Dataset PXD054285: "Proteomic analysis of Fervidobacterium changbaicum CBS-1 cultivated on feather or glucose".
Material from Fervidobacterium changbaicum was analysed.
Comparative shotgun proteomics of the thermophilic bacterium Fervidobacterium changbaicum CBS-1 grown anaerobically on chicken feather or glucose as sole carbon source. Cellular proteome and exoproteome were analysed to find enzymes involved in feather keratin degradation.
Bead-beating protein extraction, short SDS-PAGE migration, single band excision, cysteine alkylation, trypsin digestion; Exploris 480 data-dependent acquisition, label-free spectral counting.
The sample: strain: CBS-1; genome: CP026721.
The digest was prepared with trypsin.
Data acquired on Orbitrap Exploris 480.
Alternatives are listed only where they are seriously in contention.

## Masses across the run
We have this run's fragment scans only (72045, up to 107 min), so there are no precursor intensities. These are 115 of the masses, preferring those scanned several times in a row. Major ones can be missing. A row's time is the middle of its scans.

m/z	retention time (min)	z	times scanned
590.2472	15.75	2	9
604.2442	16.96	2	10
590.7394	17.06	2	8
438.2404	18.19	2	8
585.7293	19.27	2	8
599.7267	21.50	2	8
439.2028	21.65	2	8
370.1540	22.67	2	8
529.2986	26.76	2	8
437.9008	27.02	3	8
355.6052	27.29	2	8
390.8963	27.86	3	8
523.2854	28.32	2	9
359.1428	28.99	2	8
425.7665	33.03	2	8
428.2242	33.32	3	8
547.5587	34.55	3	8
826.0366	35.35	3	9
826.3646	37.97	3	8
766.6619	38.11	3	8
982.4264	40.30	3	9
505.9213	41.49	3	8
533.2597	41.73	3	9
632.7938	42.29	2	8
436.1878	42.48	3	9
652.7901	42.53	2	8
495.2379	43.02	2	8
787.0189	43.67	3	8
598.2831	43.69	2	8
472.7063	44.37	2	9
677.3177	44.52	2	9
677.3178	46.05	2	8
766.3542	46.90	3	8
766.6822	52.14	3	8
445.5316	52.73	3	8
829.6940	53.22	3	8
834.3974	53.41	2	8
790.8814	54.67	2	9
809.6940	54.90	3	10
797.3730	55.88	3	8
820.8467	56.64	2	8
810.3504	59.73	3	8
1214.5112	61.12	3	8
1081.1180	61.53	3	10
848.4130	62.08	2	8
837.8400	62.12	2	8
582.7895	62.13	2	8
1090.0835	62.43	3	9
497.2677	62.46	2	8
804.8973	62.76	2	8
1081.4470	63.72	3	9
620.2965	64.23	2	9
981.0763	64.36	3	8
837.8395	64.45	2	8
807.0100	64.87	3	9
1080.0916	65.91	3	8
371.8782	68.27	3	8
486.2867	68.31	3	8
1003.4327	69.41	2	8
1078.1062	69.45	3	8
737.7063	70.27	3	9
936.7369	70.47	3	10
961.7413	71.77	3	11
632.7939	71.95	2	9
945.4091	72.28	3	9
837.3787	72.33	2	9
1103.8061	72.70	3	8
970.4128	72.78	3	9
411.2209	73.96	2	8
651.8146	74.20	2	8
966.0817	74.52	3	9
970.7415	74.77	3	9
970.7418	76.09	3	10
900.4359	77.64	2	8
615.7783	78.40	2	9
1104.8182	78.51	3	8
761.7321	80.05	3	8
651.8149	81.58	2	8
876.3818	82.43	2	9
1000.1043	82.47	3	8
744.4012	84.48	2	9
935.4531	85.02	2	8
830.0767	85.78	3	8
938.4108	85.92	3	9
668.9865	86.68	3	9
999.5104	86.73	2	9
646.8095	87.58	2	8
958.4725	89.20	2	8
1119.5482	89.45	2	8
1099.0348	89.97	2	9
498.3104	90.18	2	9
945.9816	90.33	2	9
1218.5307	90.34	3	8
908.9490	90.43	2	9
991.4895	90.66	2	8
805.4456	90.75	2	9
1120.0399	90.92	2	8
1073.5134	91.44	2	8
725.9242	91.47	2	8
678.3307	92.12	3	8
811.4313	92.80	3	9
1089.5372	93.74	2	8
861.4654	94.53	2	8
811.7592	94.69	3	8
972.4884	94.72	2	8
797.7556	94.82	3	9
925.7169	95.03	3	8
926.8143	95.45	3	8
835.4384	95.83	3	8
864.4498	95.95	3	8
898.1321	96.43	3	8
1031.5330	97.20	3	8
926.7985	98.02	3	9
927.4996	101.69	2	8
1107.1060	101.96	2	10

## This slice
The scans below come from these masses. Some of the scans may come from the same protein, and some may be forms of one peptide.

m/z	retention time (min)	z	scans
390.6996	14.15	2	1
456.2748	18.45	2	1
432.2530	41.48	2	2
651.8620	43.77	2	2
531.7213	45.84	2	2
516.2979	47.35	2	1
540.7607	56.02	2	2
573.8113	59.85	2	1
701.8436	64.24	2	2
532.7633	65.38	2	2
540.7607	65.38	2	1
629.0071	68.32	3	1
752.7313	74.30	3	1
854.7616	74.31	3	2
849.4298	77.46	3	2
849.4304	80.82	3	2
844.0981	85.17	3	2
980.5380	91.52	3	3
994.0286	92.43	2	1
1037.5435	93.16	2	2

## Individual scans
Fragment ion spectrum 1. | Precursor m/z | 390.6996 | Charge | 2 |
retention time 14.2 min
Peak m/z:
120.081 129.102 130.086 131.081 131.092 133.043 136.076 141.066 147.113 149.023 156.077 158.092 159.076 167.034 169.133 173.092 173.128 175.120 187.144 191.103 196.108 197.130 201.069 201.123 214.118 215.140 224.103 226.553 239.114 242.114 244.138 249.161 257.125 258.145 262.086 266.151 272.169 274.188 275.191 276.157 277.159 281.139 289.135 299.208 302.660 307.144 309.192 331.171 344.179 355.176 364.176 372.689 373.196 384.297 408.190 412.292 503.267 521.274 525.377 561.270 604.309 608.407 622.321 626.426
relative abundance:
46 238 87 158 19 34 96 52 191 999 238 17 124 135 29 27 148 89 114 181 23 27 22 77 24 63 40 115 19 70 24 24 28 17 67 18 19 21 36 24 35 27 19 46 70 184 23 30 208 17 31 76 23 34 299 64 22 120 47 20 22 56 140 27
Annotation:
129.102	y1-H2O
130.086	y1-NH3
131.081	a2
133.043	immonium C(cam)
141.066	b2-H2O
147.113	y1
159.076	b2
242.114	b3-H2O
289.135	y2-H2O
302.660	y5-H2O^2+
307.144	y2
408.190	y3
503.267	y4-H2O
521.274	y4
604.309	y5-H2O
622.321	y5
Best match: GTTLTC[+57.0215]K - confident, 98%
Protein: Urocanate hydratase (hutU, A0ABX5QSJ1)

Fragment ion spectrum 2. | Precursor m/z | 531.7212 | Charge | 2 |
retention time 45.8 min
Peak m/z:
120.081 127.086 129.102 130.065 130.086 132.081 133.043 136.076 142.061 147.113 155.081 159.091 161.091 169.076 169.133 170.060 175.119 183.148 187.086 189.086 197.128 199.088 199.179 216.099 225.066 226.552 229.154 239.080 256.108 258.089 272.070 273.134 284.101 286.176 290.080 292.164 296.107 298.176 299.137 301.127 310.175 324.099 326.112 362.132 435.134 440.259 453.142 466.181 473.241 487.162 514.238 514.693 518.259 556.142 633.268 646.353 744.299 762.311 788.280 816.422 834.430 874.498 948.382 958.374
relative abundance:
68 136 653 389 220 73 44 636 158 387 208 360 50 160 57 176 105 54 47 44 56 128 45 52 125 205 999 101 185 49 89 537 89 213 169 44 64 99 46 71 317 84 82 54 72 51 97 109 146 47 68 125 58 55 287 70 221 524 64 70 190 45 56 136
Annotation:
129.102	y1-H2O
130.086	y1-NH3
133.043	immonium C(cam)
136.076	immonium Y
147.113	y1
159.091	immonium W
273.134	a2
284.101	b2-NH3
292.164	y2-H2O
301.127	b2
310.175	y2
435.134	int EC[+57.0215]Y-H2O
453.142	int EC[+57.0215]Y
466.181	y6-NH3^2+
473.241	y3
487.162	int C[+57.0215]YY
633.268	y4
744.299	y5-H2O
762.311	y5
948.382	y6
Best match: NWEC[+57.0215]YYK - confident, 99%
Protein: Urocanate hydratase (hutU, A0ABX5QSJ1)

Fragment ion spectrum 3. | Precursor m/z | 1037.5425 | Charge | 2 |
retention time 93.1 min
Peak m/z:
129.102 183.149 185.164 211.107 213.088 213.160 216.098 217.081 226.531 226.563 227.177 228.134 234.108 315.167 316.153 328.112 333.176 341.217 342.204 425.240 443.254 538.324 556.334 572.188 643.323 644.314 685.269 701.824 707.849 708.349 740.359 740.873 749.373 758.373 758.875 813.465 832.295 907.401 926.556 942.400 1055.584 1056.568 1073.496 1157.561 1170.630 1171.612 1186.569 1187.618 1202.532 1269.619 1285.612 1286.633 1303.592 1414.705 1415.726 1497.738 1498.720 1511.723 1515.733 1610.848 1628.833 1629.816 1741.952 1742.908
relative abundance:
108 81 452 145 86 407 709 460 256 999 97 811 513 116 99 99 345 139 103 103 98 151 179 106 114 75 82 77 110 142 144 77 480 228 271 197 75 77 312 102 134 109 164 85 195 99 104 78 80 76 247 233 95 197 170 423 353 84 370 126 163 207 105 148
Annotation:
185.164	a2
213.160	b2
216.098	y2-H2O
217.081	y2-NH3
227.177	int LI
228.134	int VQ
234.108	y2
315.167	y3-H2O
316.153	y3-NH3
333.176	y3
341.217	int IVQ
342.204	b3
425.240	b4-H2O
443.254	b4
538.324	b5-H2O
556.334	b5
643.323	b11^2+
707.849	b12^2+
708.349	b12^2+ M+1
749.373	b13-H2O^2+
758.373	b13^2+
758.875	b13^2+ M+1
813.465	b7
926.556	b8
1055.584	b9
1170.630	b10
1414.705	b12
1497.738	b13-H2O
1498.720	b13-NH3
1515.733	b13
1610.848	b14-H2O
1628.833	b14
Best match: IVETLKELEDDETLIVQS - confident, 99%
Protein: Urocanate hydratase (hutU, A0ABX5QSJ1)

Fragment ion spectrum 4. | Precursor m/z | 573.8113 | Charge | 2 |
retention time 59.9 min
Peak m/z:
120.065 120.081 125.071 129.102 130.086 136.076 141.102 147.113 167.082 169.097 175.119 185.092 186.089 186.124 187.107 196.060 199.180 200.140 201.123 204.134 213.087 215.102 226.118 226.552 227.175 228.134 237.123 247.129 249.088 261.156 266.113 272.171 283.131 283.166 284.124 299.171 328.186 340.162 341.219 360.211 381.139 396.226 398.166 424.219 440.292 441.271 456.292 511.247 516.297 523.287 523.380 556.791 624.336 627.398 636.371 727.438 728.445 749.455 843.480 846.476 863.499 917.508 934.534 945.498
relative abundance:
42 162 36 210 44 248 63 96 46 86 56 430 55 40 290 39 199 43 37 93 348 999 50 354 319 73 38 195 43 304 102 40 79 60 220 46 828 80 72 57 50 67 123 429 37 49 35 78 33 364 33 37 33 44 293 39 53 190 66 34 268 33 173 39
Annotation:
129.102	y1-H2O
130.086	y1-NH3
136.076	immonium Y
141.102	int PA-CO
147.113	y1
169.097	int PA
185.092	a2
186.124	y2-H2O
187.107	y2-NH3
199.180	int LI-CO
200.140	int NL-CO
204.134	y2
213.087	b2
227.175	int LI
228.134	int NL
261.156	y3
266.113	b3-H2O
284.124	b3
299.171	int ANL
341.219	int NLI
381.139	b4-NH3
396.226	int PANL
398.166	b4
424.219	y4
511.247	b5
516.297	y10^2+
523.287	y5
624.336	b6
636.371	y6
749.455	y7
846.476	y8-NH3
863.499	y8
917.508	y9-NH3
934.534	y9
Best match: DPANLIVYGGK - confident, 99%
Protein: Urocanate hydratase (hutU, A0ABX5QSJ1)

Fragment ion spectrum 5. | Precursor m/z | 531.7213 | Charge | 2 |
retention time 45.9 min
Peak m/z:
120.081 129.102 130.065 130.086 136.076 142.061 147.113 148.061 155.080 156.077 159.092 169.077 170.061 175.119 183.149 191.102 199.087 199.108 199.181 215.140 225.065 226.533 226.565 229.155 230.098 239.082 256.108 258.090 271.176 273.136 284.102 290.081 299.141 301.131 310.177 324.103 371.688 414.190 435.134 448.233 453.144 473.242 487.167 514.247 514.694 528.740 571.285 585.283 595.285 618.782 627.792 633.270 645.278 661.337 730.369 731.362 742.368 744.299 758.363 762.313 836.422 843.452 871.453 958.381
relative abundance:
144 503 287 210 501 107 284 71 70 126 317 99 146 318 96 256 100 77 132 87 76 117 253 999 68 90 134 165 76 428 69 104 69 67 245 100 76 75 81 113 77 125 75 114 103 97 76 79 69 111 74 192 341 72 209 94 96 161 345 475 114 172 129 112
The same precursor as scan 2 and at about the same time. Recurring here: scan 2's b2, y1, y2, y3, y4 and y5.
Annotation:
129.102	y1-H2O
130.086	y1-NH3
136.076	immonium Y
147.113	y1
159.092	immonium W
273.136	a2
284.102	b2-NH3
301.131	b2
310.177	y2
435.134	int EC[+57.0215]Y-H2O
453.144	int EC[+57.0215]Y
473.242	y3
487.167	int C[+57.0215]YY
633.270	y4
744.299	y5-H2O
762.313	y5
Best match: NWEC[+57.0215]YYK - confident, 99%
Protein: Urocanate hydratase (hutU, A0ABX5QSJ1)

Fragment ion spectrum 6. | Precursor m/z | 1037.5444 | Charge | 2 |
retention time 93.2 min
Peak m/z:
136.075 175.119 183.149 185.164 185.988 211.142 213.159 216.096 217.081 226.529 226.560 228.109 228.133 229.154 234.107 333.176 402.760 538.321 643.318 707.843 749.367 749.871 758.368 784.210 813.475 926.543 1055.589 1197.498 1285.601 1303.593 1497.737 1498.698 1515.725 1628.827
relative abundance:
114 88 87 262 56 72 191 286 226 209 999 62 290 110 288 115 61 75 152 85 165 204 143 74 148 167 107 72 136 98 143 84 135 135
Same precursor as scan 3 and at about the same time. Shared peaks include that scan's b9, b11^2+, b12^2+, b13, b13^2+, b14, y2 and y3.
Annotation:
185.164	a2
213.159	b2
216.096	y2-H2O
217.081	y2-NH3
228.133	int VQ
234.107	y2
333.176	y3
538.321	b5-H2O
643.318	b11^2+
707.843	b12^2+
749.367	b13-H2O^2+
749.871	b13-NH3^2+
758.368	b13^2+
813.475	b7
926.543	b8
1055.589	b9
1497.737	b13-H2O
1498.698	b13-NH3
1515.725	b13
1628.827	b14
Best match: IVETLKELEDDETLIVQS - confident, 99%
Protein: Urocanate hydratase (hutU, A0ABX5QSJ1)

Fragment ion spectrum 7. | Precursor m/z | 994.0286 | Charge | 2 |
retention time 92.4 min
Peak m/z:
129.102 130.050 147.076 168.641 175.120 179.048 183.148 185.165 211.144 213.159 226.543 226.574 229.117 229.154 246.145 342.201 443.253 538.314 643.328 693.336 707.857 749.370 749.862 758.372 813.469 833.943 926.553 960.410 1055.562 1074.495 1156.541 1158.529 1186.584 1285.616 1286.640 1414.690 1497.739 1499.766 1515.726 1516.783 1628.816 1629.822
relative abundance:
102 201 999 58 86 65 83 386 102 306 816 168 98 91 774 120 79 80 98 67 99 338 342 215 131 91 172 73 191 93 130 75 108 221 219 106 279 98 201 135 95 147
Relative to scan 3, the neutral mass is about 87.03 Da lighter. The peaks in common include that scan's b4, b7, b8, b11^2+, b12, b13, b13^2+ and b14. Shifted by that mass: scan 3's y2 to 147.076 (y1 here), y3 to 246.145 (y2 here).
Annotation:
130.050	y1-NH3
147.076	y1
185.165	a2
213.159	b2
229.117	y2-NH3
246.145	y2
342.201	b3
443.253	b4
643.328	b11^2+
749.370	b13-H2O^2+
749.862	b13-NH3^2+
758.372	b13^2+
813.469	b7
926.553	b8
1285.616	y11-H2O
1414.690	b12
1497.739	b13-H2O
1515.726	b13
1628.816	b14
1629.822	b14 M+1
Best match: IVETLKELEDDETLIVQ - confident, 99%
Protein: Urocanate hydratase (hutU, A0ABX5QSJ1)

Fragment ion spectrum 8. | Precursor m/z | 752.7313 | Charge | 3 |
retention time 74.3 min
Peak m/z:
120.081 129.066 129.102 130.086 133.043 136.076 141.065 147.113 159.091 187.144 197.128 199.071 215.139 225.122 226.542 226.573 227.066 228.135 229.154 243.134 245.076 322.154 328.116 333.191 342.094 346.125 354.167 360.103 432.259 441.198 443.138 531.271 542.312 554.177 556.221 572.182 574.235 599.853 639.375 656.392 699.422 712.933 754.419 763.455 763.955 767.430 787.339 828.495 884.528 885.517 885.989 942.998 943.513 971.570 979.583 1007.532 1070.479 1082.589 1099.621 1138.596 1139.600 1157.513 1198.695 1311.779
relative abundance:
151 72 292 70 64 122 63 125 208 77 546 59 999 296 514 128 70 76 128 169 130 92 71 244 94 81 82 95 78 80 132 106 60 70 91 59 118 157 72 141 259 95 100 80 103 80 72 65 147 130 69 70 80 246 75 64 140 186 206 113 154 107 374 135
Annotation:
129.102	y1-H2O
130.086	y1-NH3
147.113	y1
159.091	immonium W
197.128	int PV
215.139	a2
225.122	b2-H2O
227.066	int ED-H2O
228.135	int VQ
243.134	b2
245.076	int ED
328.116	int DET-H2O
333.191	y2
342.094	int EDD-H2O
346.125	int DET
354.167	b3-H2O
360.103	int EDD
432.259	y3
599.853	y11^2+
656.392	y12^2+
699.422	y6
712.933	y13^2+
763.455	y14^2+
763.955	y14^2+ M+1
884.528	y8
942.998	y17^2+
971.570	y9
1007.532	y18^2+
1082.589	y10-NH3
1099.621	y10
1198.695	y11
1311.779	y12
Best match: ELEDDETLIVQSGKPVAVWK - confident, 99%
Protein: Urocanate hydratase (hutU, A0ABX5QSJ1)

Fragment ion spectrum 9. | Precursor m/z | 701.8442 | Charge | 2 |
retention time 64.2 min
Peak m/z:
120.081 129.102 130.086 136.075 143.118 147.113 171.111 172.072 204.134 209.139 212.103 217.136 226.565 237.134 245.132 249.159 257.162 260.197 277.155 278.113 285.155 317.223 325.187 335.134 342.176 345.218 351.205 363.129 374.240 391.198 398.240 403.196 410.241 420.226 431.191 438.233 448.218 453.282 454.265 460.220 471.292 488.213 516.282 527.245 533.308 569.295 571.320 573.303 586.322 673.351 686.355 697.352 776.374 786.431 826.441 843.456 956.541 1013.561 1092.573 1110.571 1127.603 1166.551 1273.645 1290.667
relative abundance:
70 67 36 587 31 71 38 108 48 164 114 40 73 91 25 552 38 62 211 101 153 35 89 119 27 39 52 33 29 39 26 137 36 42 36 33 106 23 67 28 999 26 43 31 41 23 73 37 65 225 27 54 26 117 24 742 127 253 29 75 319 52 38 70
Annotation:
217.136	a2
245.132	b2
345.218	y3
571.320	y5
686.355	y6
Best match: MLMNNLDPEVAR - probable, 90%
Protein: Urocanate hydratase (hutU, A0ABX5QSJ1)
Likely co-fragmented peptide: IYNGLGLSDPNLK [z=2] - y1 147.113, y2 260.197, b2 277.155, y3 374.240, b3 391.198, b4 448.218, y4 471.292, y5 586.322, y6 673.351, y7 786.431, y8 843.456, y9 956.541, y10 1013.561, y11 1127.603, y12 1290.667

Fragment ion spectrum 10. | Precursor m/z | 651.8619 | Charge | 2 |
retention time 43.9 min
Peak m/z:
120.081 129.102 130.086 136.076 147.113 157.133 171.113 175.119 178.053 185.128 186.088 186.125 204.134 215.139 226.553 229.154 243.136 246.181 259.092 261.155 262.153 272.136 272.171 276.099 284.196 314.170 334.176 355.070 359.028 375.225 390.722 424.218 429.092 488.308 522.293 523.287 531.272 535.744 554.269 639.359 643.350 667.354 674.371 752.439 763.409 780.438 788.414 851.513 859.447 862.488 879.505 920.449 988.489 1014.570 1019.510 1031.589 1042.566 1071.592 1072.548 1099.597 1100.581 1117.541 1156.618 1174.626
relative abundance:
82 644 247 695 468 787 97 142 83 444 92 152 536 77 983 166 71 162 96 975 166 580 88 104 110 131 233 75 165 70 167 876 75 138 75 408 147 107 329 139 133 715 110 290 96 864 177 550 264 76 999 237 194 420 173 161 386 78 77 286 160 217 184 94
Compared with scan 4, this peptide measures about 156.10 Da heavier. Shared peaks include scan 4's y1, y2, y3, y4 and y5. Moved by the same mass: that scan's b4 to 554.269 (b5 here), b5 to 667.354 (b6 here), b6 to 780.438 (b7 here).
Annotation:
129.102	y1-H2O
130.086	y1-NH3
136.076	immonium Y
147.113	y1
186.088	int AN
186.125	y2-H2O
204.134	y2
261.155	y3
272.136	b2
334.176	b6^2+
390.722	b7^2+
424.218	y4
523.287	y5
554.269	b5
639.359	a6
643.350	prec-NH3^2+
667.354	b6
752.439	a7
763.409	b7-NH3
780.438	b7
851.513	a8
862.488	b8-NH3
879.505	b8
1014.570	y10-NH3
1031.589	y10
1042.566	b9
1071.592	a10
1099.597	b10
1156.618	b11
Best match: RDPANLIVYGGK - confident, 99%
Protein: Urocanate hydratase (hutU, A0ABX5QSJ1)

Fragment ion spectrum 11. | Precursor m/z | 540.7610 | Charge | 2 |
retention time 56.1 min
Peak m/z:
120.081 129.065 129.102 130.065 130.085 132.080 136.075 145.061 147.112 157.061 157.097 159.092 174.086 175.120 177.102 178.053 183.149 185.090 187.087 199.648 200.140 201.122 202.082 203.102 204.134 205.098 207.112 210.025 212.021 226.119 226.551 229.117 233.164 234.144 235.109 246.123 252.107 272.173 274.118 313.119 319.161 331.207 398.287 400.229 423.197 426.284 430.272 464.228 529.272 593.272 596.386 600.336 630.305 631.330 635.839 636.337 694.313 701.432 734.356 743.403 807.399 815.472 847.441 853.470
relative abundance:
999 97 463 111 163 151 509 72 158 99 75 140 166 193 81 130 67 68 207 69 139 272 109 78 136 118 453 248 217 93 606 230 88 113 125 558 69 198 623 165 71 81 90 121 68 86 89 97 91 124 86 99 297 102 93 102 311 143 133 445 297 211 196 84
Annotation:
159.092	immonium W
175.120	y1
246.123	a2
274.118	b2
400.229	y4-CH4SO
464.228	y4
529.272	y5-CH4SO
593.272	y5
694.313	y6
743.403	y7-CH4SO
807.399	y7
Best match: SWLTEAAM[+15.9949]R - confident, 99%
Protein: Urocanate hydratase (hutU, A0ABX5QSJ1)

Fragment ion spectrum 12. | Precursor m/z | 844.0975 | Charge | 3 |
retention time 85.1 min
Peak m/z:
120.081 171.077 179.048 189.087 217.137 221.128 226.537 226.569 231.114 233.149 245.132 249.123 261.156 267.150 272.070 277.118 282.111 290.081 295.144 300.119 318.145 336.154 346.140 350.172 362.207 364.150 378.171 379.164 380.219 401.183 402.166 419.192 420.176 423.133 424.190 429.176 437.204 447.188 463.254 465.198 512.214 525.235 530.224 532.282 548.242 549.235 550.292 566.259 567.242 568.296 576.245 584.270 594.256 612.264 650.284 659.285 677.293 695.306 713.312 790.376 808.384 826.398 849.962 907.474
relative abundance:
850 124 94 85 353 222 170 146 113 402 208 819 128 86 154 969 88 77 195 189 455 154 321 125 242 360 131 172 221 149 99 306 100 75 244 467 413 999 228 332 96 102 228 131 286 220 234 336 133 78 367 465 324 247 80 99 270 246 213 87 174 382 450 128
Annotation:
217.137	a2
245.132	b2
261.156	y3
790.376	b14-NH3^2+
849.962	y16^2+
907.474	y17^2+
Best match: MLMNNLDPEVARDPANLIVYGGK - possible, 60%
Protein: Urocanate hydratase (hutU, A0ABX5QSJ1), if the peptide is right

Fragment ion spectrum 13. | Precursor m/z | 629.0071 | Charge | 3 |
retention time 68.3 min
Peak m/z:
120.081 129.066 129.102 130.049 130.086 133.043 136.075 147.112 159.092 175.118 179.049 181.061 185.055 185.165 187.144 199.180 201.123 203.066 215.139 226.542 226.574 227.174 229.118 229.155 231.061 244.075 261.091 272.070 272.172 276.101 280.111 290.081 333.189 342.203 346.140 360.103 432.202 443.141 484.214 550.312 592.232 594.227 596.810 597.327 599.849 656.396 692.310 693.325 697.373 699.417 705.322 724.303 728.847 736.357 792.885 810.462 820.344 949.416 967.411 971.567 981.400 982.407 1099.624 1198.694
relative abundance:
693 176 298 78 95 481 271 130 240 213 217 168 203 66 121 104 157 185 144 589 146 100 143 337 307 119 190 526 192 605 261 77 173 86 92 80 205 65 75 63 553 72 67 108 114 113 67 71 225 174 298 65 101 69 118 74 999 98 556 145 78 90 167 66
Against scan 8, the neutral mass is about 371.17 Da lighter. Shared peaks include that scan's y1, y2, y6, y9, y10, y11, y11^2+ and y12^2+.
Annotation:
129.102	y1-H2O
130.086	y1-NH3
147.112	y1
159.092	immonium W
203.066	a2
231.061	b2
333.189	y2
360.103	b3
443.141	b4-H2O
550.312	y10^2+
599.849	y11^2+
656.396	y12^2+
699.417	y6
971.567	y9
1099.624	y10
1198.694	y11
Best match: DDETLIVQSGKPVAVWK - confident, 99%
Protein: Urocanate hydratase (hutU, A0ABX5QSJ1)

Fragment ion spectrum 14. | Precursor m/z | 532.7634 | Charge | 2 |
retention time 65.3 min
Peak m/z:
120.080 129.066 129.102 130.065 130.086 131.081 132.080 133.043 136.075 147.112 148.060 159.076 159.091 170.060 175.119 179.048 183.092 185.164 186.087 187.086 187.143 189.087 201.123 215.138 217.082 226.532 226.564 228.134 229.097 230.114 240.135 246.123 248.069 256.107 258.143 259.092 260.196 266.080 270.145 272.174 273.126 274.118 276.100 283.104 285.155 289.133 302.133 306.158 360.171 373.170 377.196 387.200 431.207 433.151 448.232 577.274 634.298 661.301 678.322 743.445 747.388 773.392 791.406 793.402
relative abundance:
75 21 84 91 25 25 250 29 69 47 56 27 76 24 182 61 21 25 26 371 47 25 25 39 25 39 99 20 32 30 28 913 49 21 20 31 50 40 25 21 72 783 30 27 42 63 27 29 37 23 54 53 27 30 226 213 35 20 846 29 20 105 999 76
Compared with scan 11, this peptide measures about 16.00 Da lighter. The peaks in common include scan 11's b2 and y1. Shifted by that mass: that scan's y4 to 448.232, y5 to 577.274, y6 to 678.322, y7 to 791.406.
Annotation:
159.091	immonium W
175.119	y1
187.143	int LT-CO
215.138	int LT
246.123	a2
256.107	b2-H2O
274.118	b2
289.133	y2-NH3
302.133	int TEA
306.158	y2
360.171	y3-NH3
373.170	int TEAA
377.196	y3
387.200	b3
431.207	y4-NH3
448.232	y4
577.274	y5
661.301	y6-NH3
678.322	y6
773.392	y7-H2O
791.406	y7
Best match: SWLTEAAMR - confident, 99%
Protein: Urocanate hydratase (hutU, A0ABX5QSJ1)

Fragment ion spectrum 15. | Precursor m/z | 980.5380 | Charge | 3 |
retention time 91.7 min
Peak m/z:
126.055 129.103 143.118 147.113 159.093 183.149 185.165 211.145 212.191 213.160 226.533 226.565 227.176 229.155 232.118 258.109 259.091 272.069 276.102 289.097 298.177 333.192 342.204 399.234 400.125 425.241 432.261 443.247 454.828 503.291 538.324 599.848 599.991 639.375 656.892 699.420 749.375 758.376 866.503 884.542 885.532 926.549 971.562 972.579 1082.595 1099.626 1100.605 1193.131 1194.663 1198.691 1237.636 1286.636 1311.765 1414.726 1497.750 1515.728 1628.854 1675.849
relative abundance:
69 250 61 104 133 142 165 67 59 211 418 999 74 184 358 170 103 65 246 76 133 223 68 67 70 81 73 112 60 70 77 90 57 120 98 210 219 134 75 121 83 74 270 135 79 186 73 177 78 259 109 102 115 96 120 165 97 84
Against scan 8, the neutral mass is about 683.42 Da heavier. The peaks in common include that scan's y3, y6, y8, y9, y10, y11, y11^2+ and y12. Shifted by that mass: scan 8's b2 to 926.549 (b8 here).
Annotation:
129.103	y1-H2O
147.113	y1
159.093	immonium W
185.165	a2
213.160	b2
227.176	int LI
333.192	y2
342.204	b3
425.241	b4-H2O
432.261	y3
443.247	b4
503.291	y4
538.324	b5-H2O
599.848	y11^2+
699.420	y6
749.375	b13-H2O^2+
758.376	b13^2+
884.542	y8
926.549	b8
971.562	y9
1082.595	y10-NH3
1099.626	y10
1198.691	y11
1311.765	y12
1497.750	b13-H2O
1515.728	b13
1628.854	b14
Best match: IVETLKELEDDETLIVQSGKPVAVWK - confident, 99%
Protein: Urocanate hydratase (hutU, A0ABX5QSJ1)

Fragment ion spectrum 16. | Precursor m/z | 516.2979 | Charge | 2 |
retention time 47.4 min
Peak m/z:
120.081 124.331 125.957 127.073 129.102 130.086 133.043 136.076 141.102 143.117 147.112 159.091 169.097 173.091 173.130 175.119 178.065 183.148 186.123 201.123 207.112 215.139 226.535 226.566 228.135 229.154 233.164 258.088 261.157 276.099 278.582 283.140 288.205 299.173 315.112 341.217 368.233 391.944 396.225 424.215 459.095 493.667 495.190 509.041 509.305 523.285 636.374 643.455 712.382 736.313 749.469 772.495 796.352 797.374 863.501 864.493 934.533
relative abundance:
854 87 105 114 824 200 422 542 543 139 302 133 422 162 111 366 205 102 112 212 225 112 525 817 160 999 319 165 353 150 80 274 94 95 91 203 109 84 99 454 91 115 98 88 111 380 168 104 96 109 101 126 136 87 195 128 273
Against scan 4, the neutral mass is about 115.03 Da lighter. Recurring here: that scan's y1, y3, y4, y5, y6, y7, y8 and y9. Shifted by that mass: scan 4's b3 to 169.097 (b2 here), b4 to 283.140 (b3 here), b5 to 396.225 (b4 here), b6 to 509.305 (b5 here).
Annotation:
129.102	y1-H2O
130.086	y1-NH3
136.076	immonium Y
141.102	a2
147.112	y1
169.097	b2
186.123	y2-H2O
261.157	y3
283.140	b3
299.173	int ANL
341.217	int NLI
396.225	b4
424.215	y4
509.305	b5
523.285	y5
636.374	y6
749.469	y7
863.501	y8
934.533	y9
Best match: PANLIVYGGK - confident, 99%
Protein: Urocanate hydratase (hutU, A0ABX5QSJ1)

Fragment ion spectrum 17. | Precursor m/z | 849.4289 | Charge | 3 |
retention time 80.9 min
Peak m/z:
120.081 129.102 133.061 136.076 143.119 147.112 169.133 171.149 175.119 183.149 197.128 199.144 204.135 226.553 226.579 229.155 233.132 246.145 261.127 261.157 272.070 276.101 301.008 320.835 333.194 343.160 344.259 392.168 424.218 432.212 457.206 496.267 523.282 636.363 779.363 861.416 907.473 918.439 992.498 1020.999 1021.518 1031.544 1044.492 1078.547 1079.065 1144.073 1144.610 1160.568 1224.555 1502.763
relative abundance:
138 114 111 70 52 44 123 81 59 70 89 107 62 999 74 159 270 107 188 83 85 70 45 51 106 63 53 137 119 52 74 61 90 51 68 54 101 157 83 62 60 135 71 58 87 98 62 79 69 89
Relative to scan 10, this peptide measures about 1243.56 Da heavier. Shared peaks include that scan's y1, y2, y3, y4 and y5.
Annotation:
129.102	y1-H2O
136.076	immonium Y
147.112	y1
197.128	b2-CH4SO
204.135	y2
233.132	a2
261.127	b2
261.157	y3
343.160	int NLD
392.168	b3
424.218	y4
457.206	int NNLD
523.282	y5
636.363	y6
907.473	y17^2+
Best match: M[+15.9949]LMNNLDPEVARDPANLIVYGGK - probable, 85%
Protein: Urocanate hydratase (hutU, A0ABX5QSJ1)

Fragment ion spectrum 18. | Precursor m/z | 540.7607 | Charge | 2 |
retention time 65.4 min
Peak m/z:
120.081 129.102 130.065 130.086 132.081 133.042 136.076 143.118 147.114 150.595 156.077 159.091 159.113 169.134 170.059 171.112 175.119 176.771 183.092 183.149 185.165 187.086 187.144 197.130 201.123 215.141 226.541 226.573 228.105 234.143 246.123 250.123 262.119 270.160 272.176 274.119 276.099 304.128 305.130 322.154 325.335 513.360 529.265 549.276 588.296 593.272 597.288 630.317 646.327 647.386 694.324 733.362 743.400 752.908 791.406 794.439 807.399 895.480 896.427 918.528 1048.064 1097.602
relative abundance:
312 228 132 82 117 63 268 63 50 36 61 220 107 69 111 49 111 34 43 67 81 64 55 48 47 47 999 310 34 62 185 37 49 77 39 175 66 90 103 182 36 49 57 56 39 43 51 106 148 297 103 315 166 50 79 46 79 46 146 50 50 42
The same precursor as scan 11, but 9 min later. The peaks in common include that scan's b2, y1, y5, y6 and y7.
Annotation:
159.091	immonium W
175.119	y1
246.123	a2
274.119	b2
305.130	y2-NH3
322.154	y2
593.272	y5
630.317	y6-CH4SO
694.324	y6
743.400	y7-CH4SO
807.399	y7
Best match: SWLTEAAM[+15.9949]R - confident, 99%
Protein: Urocanate hydratase (hutU, A0ABX5QSJ1)

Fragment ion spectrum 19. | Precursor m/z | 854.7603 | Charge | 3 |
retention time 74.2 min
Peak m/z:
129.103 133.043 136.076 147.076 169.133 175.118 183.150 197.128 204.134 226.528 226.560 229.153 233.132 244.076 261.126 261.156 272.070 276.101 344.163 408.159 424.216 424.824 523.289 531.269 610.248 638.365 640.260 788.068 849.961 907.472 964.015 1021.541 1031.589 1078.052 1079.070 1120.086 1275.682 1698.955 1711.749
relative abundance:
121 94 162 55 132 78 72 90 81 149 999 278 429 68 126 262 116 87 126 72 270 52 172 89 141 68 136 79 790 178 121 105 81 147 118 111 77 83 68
Compared with scan 17, this peptide measures about 15.99 Da heavier. Shared peaks include that scan's b2, y2, y3, y4, y5 and y17^2+. Shifted by that mass: that scan's b3 to 408.159.
Annotation:
129.103	y1-H2O
136.076	immonium Y
197.128	b2-CH4SO
204.134	y2
233.132	a2
261.126	b2
261.156	y3
344.163	b3-CH4SO
408.159	b3
424.216	y4
523.289	y5
849.961	y16^2+
907.472	y17^2+
964.015	y18^2+
1031.589	y10
1078.052	y20^2+
Best match: M[+15.9949]LM[+15.9949]NNLDPEVARDPANLIVYGGK - probable, 90%
Protein: Urocanate hydratase (hutU, A0ABX5QSJ1)

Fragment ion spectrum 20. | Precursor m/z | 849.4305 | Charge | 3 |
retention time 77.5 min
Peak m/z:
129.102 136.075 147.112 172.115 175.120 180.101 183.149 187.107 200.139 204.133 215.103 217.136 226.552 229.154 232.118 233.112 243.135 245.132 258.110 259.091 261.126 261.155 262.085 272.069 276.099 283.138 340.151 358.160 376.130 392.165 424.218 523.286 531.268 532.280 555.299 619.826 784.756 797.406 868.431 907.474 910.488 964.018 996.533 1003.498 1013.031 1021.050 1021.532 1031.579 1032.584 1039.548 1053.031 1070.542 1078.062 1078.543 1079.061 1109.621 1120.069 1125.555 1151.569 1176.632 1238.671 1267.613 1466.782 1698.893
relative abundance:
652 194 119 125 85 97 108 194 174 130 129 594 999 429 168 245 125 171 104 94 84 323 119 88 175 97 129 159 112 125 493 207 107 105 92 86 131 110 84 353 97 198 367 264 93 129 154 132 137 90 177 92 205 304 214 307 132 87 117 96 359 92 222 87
Same precursor as scan 17, but 3 min earlier. A modification may sit on another residue here, which would move the fragments between the two sites. Recurring here: scan 17's b3, y1, y2, y3, y4, y5 and y17^2+.
Annotation:
129.102	y1-H2O
136.075	immonium Y
147.112	y1
187.107	y2-NH3
204.133	y2
217.136	a2
245.132	b2
261.155	y3
283.138	int PAN
376.130	int M[+15.9949]NN
392.165	b3
424.218	y4
523.286	y5
907.474	y17^2+
964.018	y18^2+
1003.498	b18-H2O^2+
1021.050	y19^2+
1031.579	y10
1032.584	y10 M+1
1053.031	b19-H2O^2+
1078.062	y20^2+
1151.569	y21^2+
1698.893	y16
Best match: MLM[+15.9949]NNLDPEVARDPANLIVYGGK - probable, 90%; else M[+15.9949]LMNNLDPEVARDPANLIVYGGK - unlikely, 5%
These differ only in where the modification sits.
Protein: Urocanate hydratase (hutU, A0ABX5QSJ1)

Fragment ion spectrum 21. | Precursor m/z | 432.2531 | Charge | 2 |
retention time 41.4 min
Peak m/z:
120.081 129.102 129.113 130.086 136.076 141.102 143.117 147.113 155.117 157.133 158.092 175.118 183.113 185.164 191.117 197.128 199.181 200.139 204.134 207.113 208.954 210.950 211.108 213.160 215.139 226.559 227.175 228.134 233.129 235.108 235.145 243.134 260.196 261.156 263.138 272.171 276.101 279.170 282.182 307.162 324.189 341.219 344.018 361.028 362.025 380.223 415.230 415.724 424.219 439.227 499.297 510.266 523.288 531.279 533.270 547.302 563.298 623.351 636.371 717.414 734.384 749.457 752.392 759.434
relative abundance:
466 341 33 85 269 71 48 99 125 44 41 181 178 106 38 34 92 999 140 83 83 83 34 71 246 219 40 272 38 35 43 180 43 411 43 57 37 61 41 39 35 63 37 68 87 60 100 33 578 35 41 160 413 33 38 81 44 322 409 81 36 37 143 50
Against scan 16, the neutral mass is about 168.09 Da lighter. Recurring here: scan 16's y1, y3, y4, y5, y6 and y7. Moved by the same mass: scan 16's b4 to 228.134 (b2 here), b5 to 341.219 (b3 here).
Annotation:
129.102	y1-H2O
130.086	y1-NH3
136.076	immonium Y
147.113	y1
185.164	int IV-CO
199.181	int LI-CO
200.139	a2
204.134	y2
211.108	b2-NH3
213.160	int IV
227.175	int LI
228.134	b2
235.145	int VY-CO
261.156	y3
263.138	int VY
324.189	b3-NH3
341.219	b3
424.219	y4
523.288	y5
636.371	y6
749.457	y7
Best match: NLIVYGGK - confident, 99%
Protein: Urocanate hydratase (hutU, A0ABX5QSJ1)

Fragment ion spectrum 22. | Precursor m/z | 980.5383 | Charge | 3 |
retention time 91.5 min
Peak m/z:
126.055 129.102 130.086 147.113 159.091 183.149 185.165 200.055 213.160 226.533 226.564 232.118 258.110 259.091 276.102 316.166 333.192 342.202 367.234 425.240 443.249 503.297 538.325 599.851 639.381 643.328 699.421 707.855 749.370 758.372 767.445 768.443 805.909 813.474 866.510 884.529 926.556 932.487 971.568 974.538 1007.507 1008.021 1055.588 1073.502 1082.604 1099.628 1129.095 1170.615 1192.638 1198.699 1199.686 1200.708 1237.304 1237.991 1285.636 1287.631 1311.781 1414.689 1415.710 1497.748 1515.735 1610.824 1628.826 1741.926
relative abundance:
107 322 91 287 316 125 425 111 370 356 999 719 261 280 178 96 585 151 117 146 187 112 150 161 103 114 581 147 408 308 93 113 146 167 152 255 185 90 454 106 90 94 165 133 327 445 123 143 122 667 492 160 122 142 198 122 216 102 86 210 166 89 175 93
Same precursor as scan 15 and at about the same time. Recurring here: that scan's y4, y6, y8, y9, y10, y11, y11^2+ and y12.
Annotation:
129.102	y1-H2O
130.086	y1-NH3
147.113	y1
159.091	immonium W
185.165	a2
213.160	b2
316.166	y2-NH3
333.192	y2
342.202	b3
367.234	int PVAV
425.240	b4-H2O
443.249	b4
503.297	y4
538.325	b5-H2O
599.851	y11^2+
643.328	b11^2+
699.421	y6
707.855	b12^2+
749.370	b13-H2O^2+
758.372	b13^2+
805.909	b14-H2O^2+
813.474	b7
884.529	y8
926.556	b8
971.568	y9
974.538	prec-H2O^3+
1055.588	b9
1082.604	y10-NH3
1099.628	y10
1170.615	b10
1192.638	y21^2+
1198.699	y11
1285.636	b11
1311.781	y12
1414.689	b12
1497.748	b13-H2O
1515.735	b13
1610.824	b14-H2O
1628.826	b14
1741.926	b15
Best match: IVETLKELEDDETLIVQSGKPVAVWK - confident, 99%
Protein: Urocanate hydratase (hutU, A0ABX5QSJ1)

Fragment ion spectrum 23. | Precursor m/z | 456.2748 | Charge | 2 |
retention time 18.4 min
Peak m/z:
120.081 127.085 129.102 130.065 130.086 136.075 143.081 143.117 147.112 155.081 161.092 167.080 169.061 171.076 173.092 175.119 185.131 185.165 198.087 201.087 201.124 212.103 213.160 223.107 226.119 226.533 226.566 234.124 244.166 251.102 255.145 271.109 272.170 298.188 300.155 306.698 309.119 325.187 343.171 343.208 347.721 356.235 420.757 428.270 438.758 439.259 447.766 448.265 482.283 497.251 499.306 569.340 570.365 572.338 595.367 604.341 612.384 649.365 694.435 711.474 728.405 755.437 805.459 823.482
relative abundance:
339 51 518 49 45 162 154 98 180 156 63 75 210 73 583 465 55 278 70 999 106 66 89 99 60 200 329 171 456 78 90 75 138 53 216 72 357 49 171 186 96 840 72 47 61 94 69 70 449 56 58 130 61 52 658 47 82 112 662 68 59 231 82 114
Annotation:
173.092	a2
175.119	y1
185.165	int VI-CO
201.087	b2
213.160	int VI
255.145	y2-NH3
272.170	y2
298.188	y5-NH3^2+
300.155	b3
306.698	y5^2+
343.208	y3
347.721	y6-NH3^2+
356.235	y6^2+
420.757	y7^2+
447.766	prec-NH3^2+
448.265	prec-NH3^2+ M+1
482.283	y4-NH3
499.306	y4
569.340	b5
595.367	y5-NH3
612.384	y5
694.435	y6-NH3
823.482	y7-NH3
Best match: AEVIRAPR - confident, 99%
Protein: Urocanate hydratase (hutU, A0ABX5QSJ1)

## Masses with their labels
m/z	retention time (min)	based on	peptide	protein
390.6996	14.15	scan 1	GTTLTC[+57.0215]K	hutU
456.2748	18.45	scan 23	AEVIRAPR	hutU
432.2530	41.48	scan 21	NLIVYGGK	hutU
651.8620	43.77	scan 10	RDPANLIVYGGK	hutU
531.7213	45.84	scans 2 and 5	NWEC[+57.0215]YYK	hutU
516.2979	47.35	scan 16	PANLIVYGGK	hutU
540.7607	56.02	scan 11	SWLTEAAM[+15.9949]R	hutU
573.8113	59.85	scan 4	DPANLIVYGGK	hutU
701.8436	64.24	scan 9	MLMNNLDPEVAR	hutU
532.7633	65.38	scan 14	SWLTEAAMR	hutU
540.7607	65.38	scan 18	SWLTEAAM[+15.9949]R	hutU
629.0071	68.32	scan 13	DDETLIVQSGKPVAVWK	hutU
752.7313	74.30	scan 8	ELEDDETLIVQSGKPVAVWK	hutU
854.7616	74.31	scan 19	M[+15.9949]LM[+15.9949]NNLDPEVARDPANLIVYGGK	hutU
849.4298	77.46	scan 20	MLM[+15.9949]NNLDPEVARDPANLIVYGGK (site uncertain)	hutU
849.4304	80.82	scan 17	M[+15.9949]LMNNLDPEVARDPANLIVYGGK	hutU
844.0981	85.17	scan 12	MLMNNLDPEVARDPANLIVYGGK (uncertain)	hutU, if the peptide is right
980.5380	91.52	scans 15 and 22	IVETLKELEDDETLIVQSGKPVAVWK	hutU
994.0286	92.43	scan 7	IVETLKELEDDETLIVQ	hutU
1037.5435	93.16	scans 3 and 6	IVETLKELEDDETLIVQS	hutU

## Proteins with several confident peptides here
- Scans 1, 2, 3, 4, 5, 6, 7, 8, 9, 10, 11, 13, 14, 15, 16, 17, 18, 19, 20, 21, 22 and 23: 15 peptides of Urocanate hydratase (hutU, A0ABX5QSJ1). These scans cover residues 2-48 and 54-86 of its 554 residues. Scan 12 may belong here too.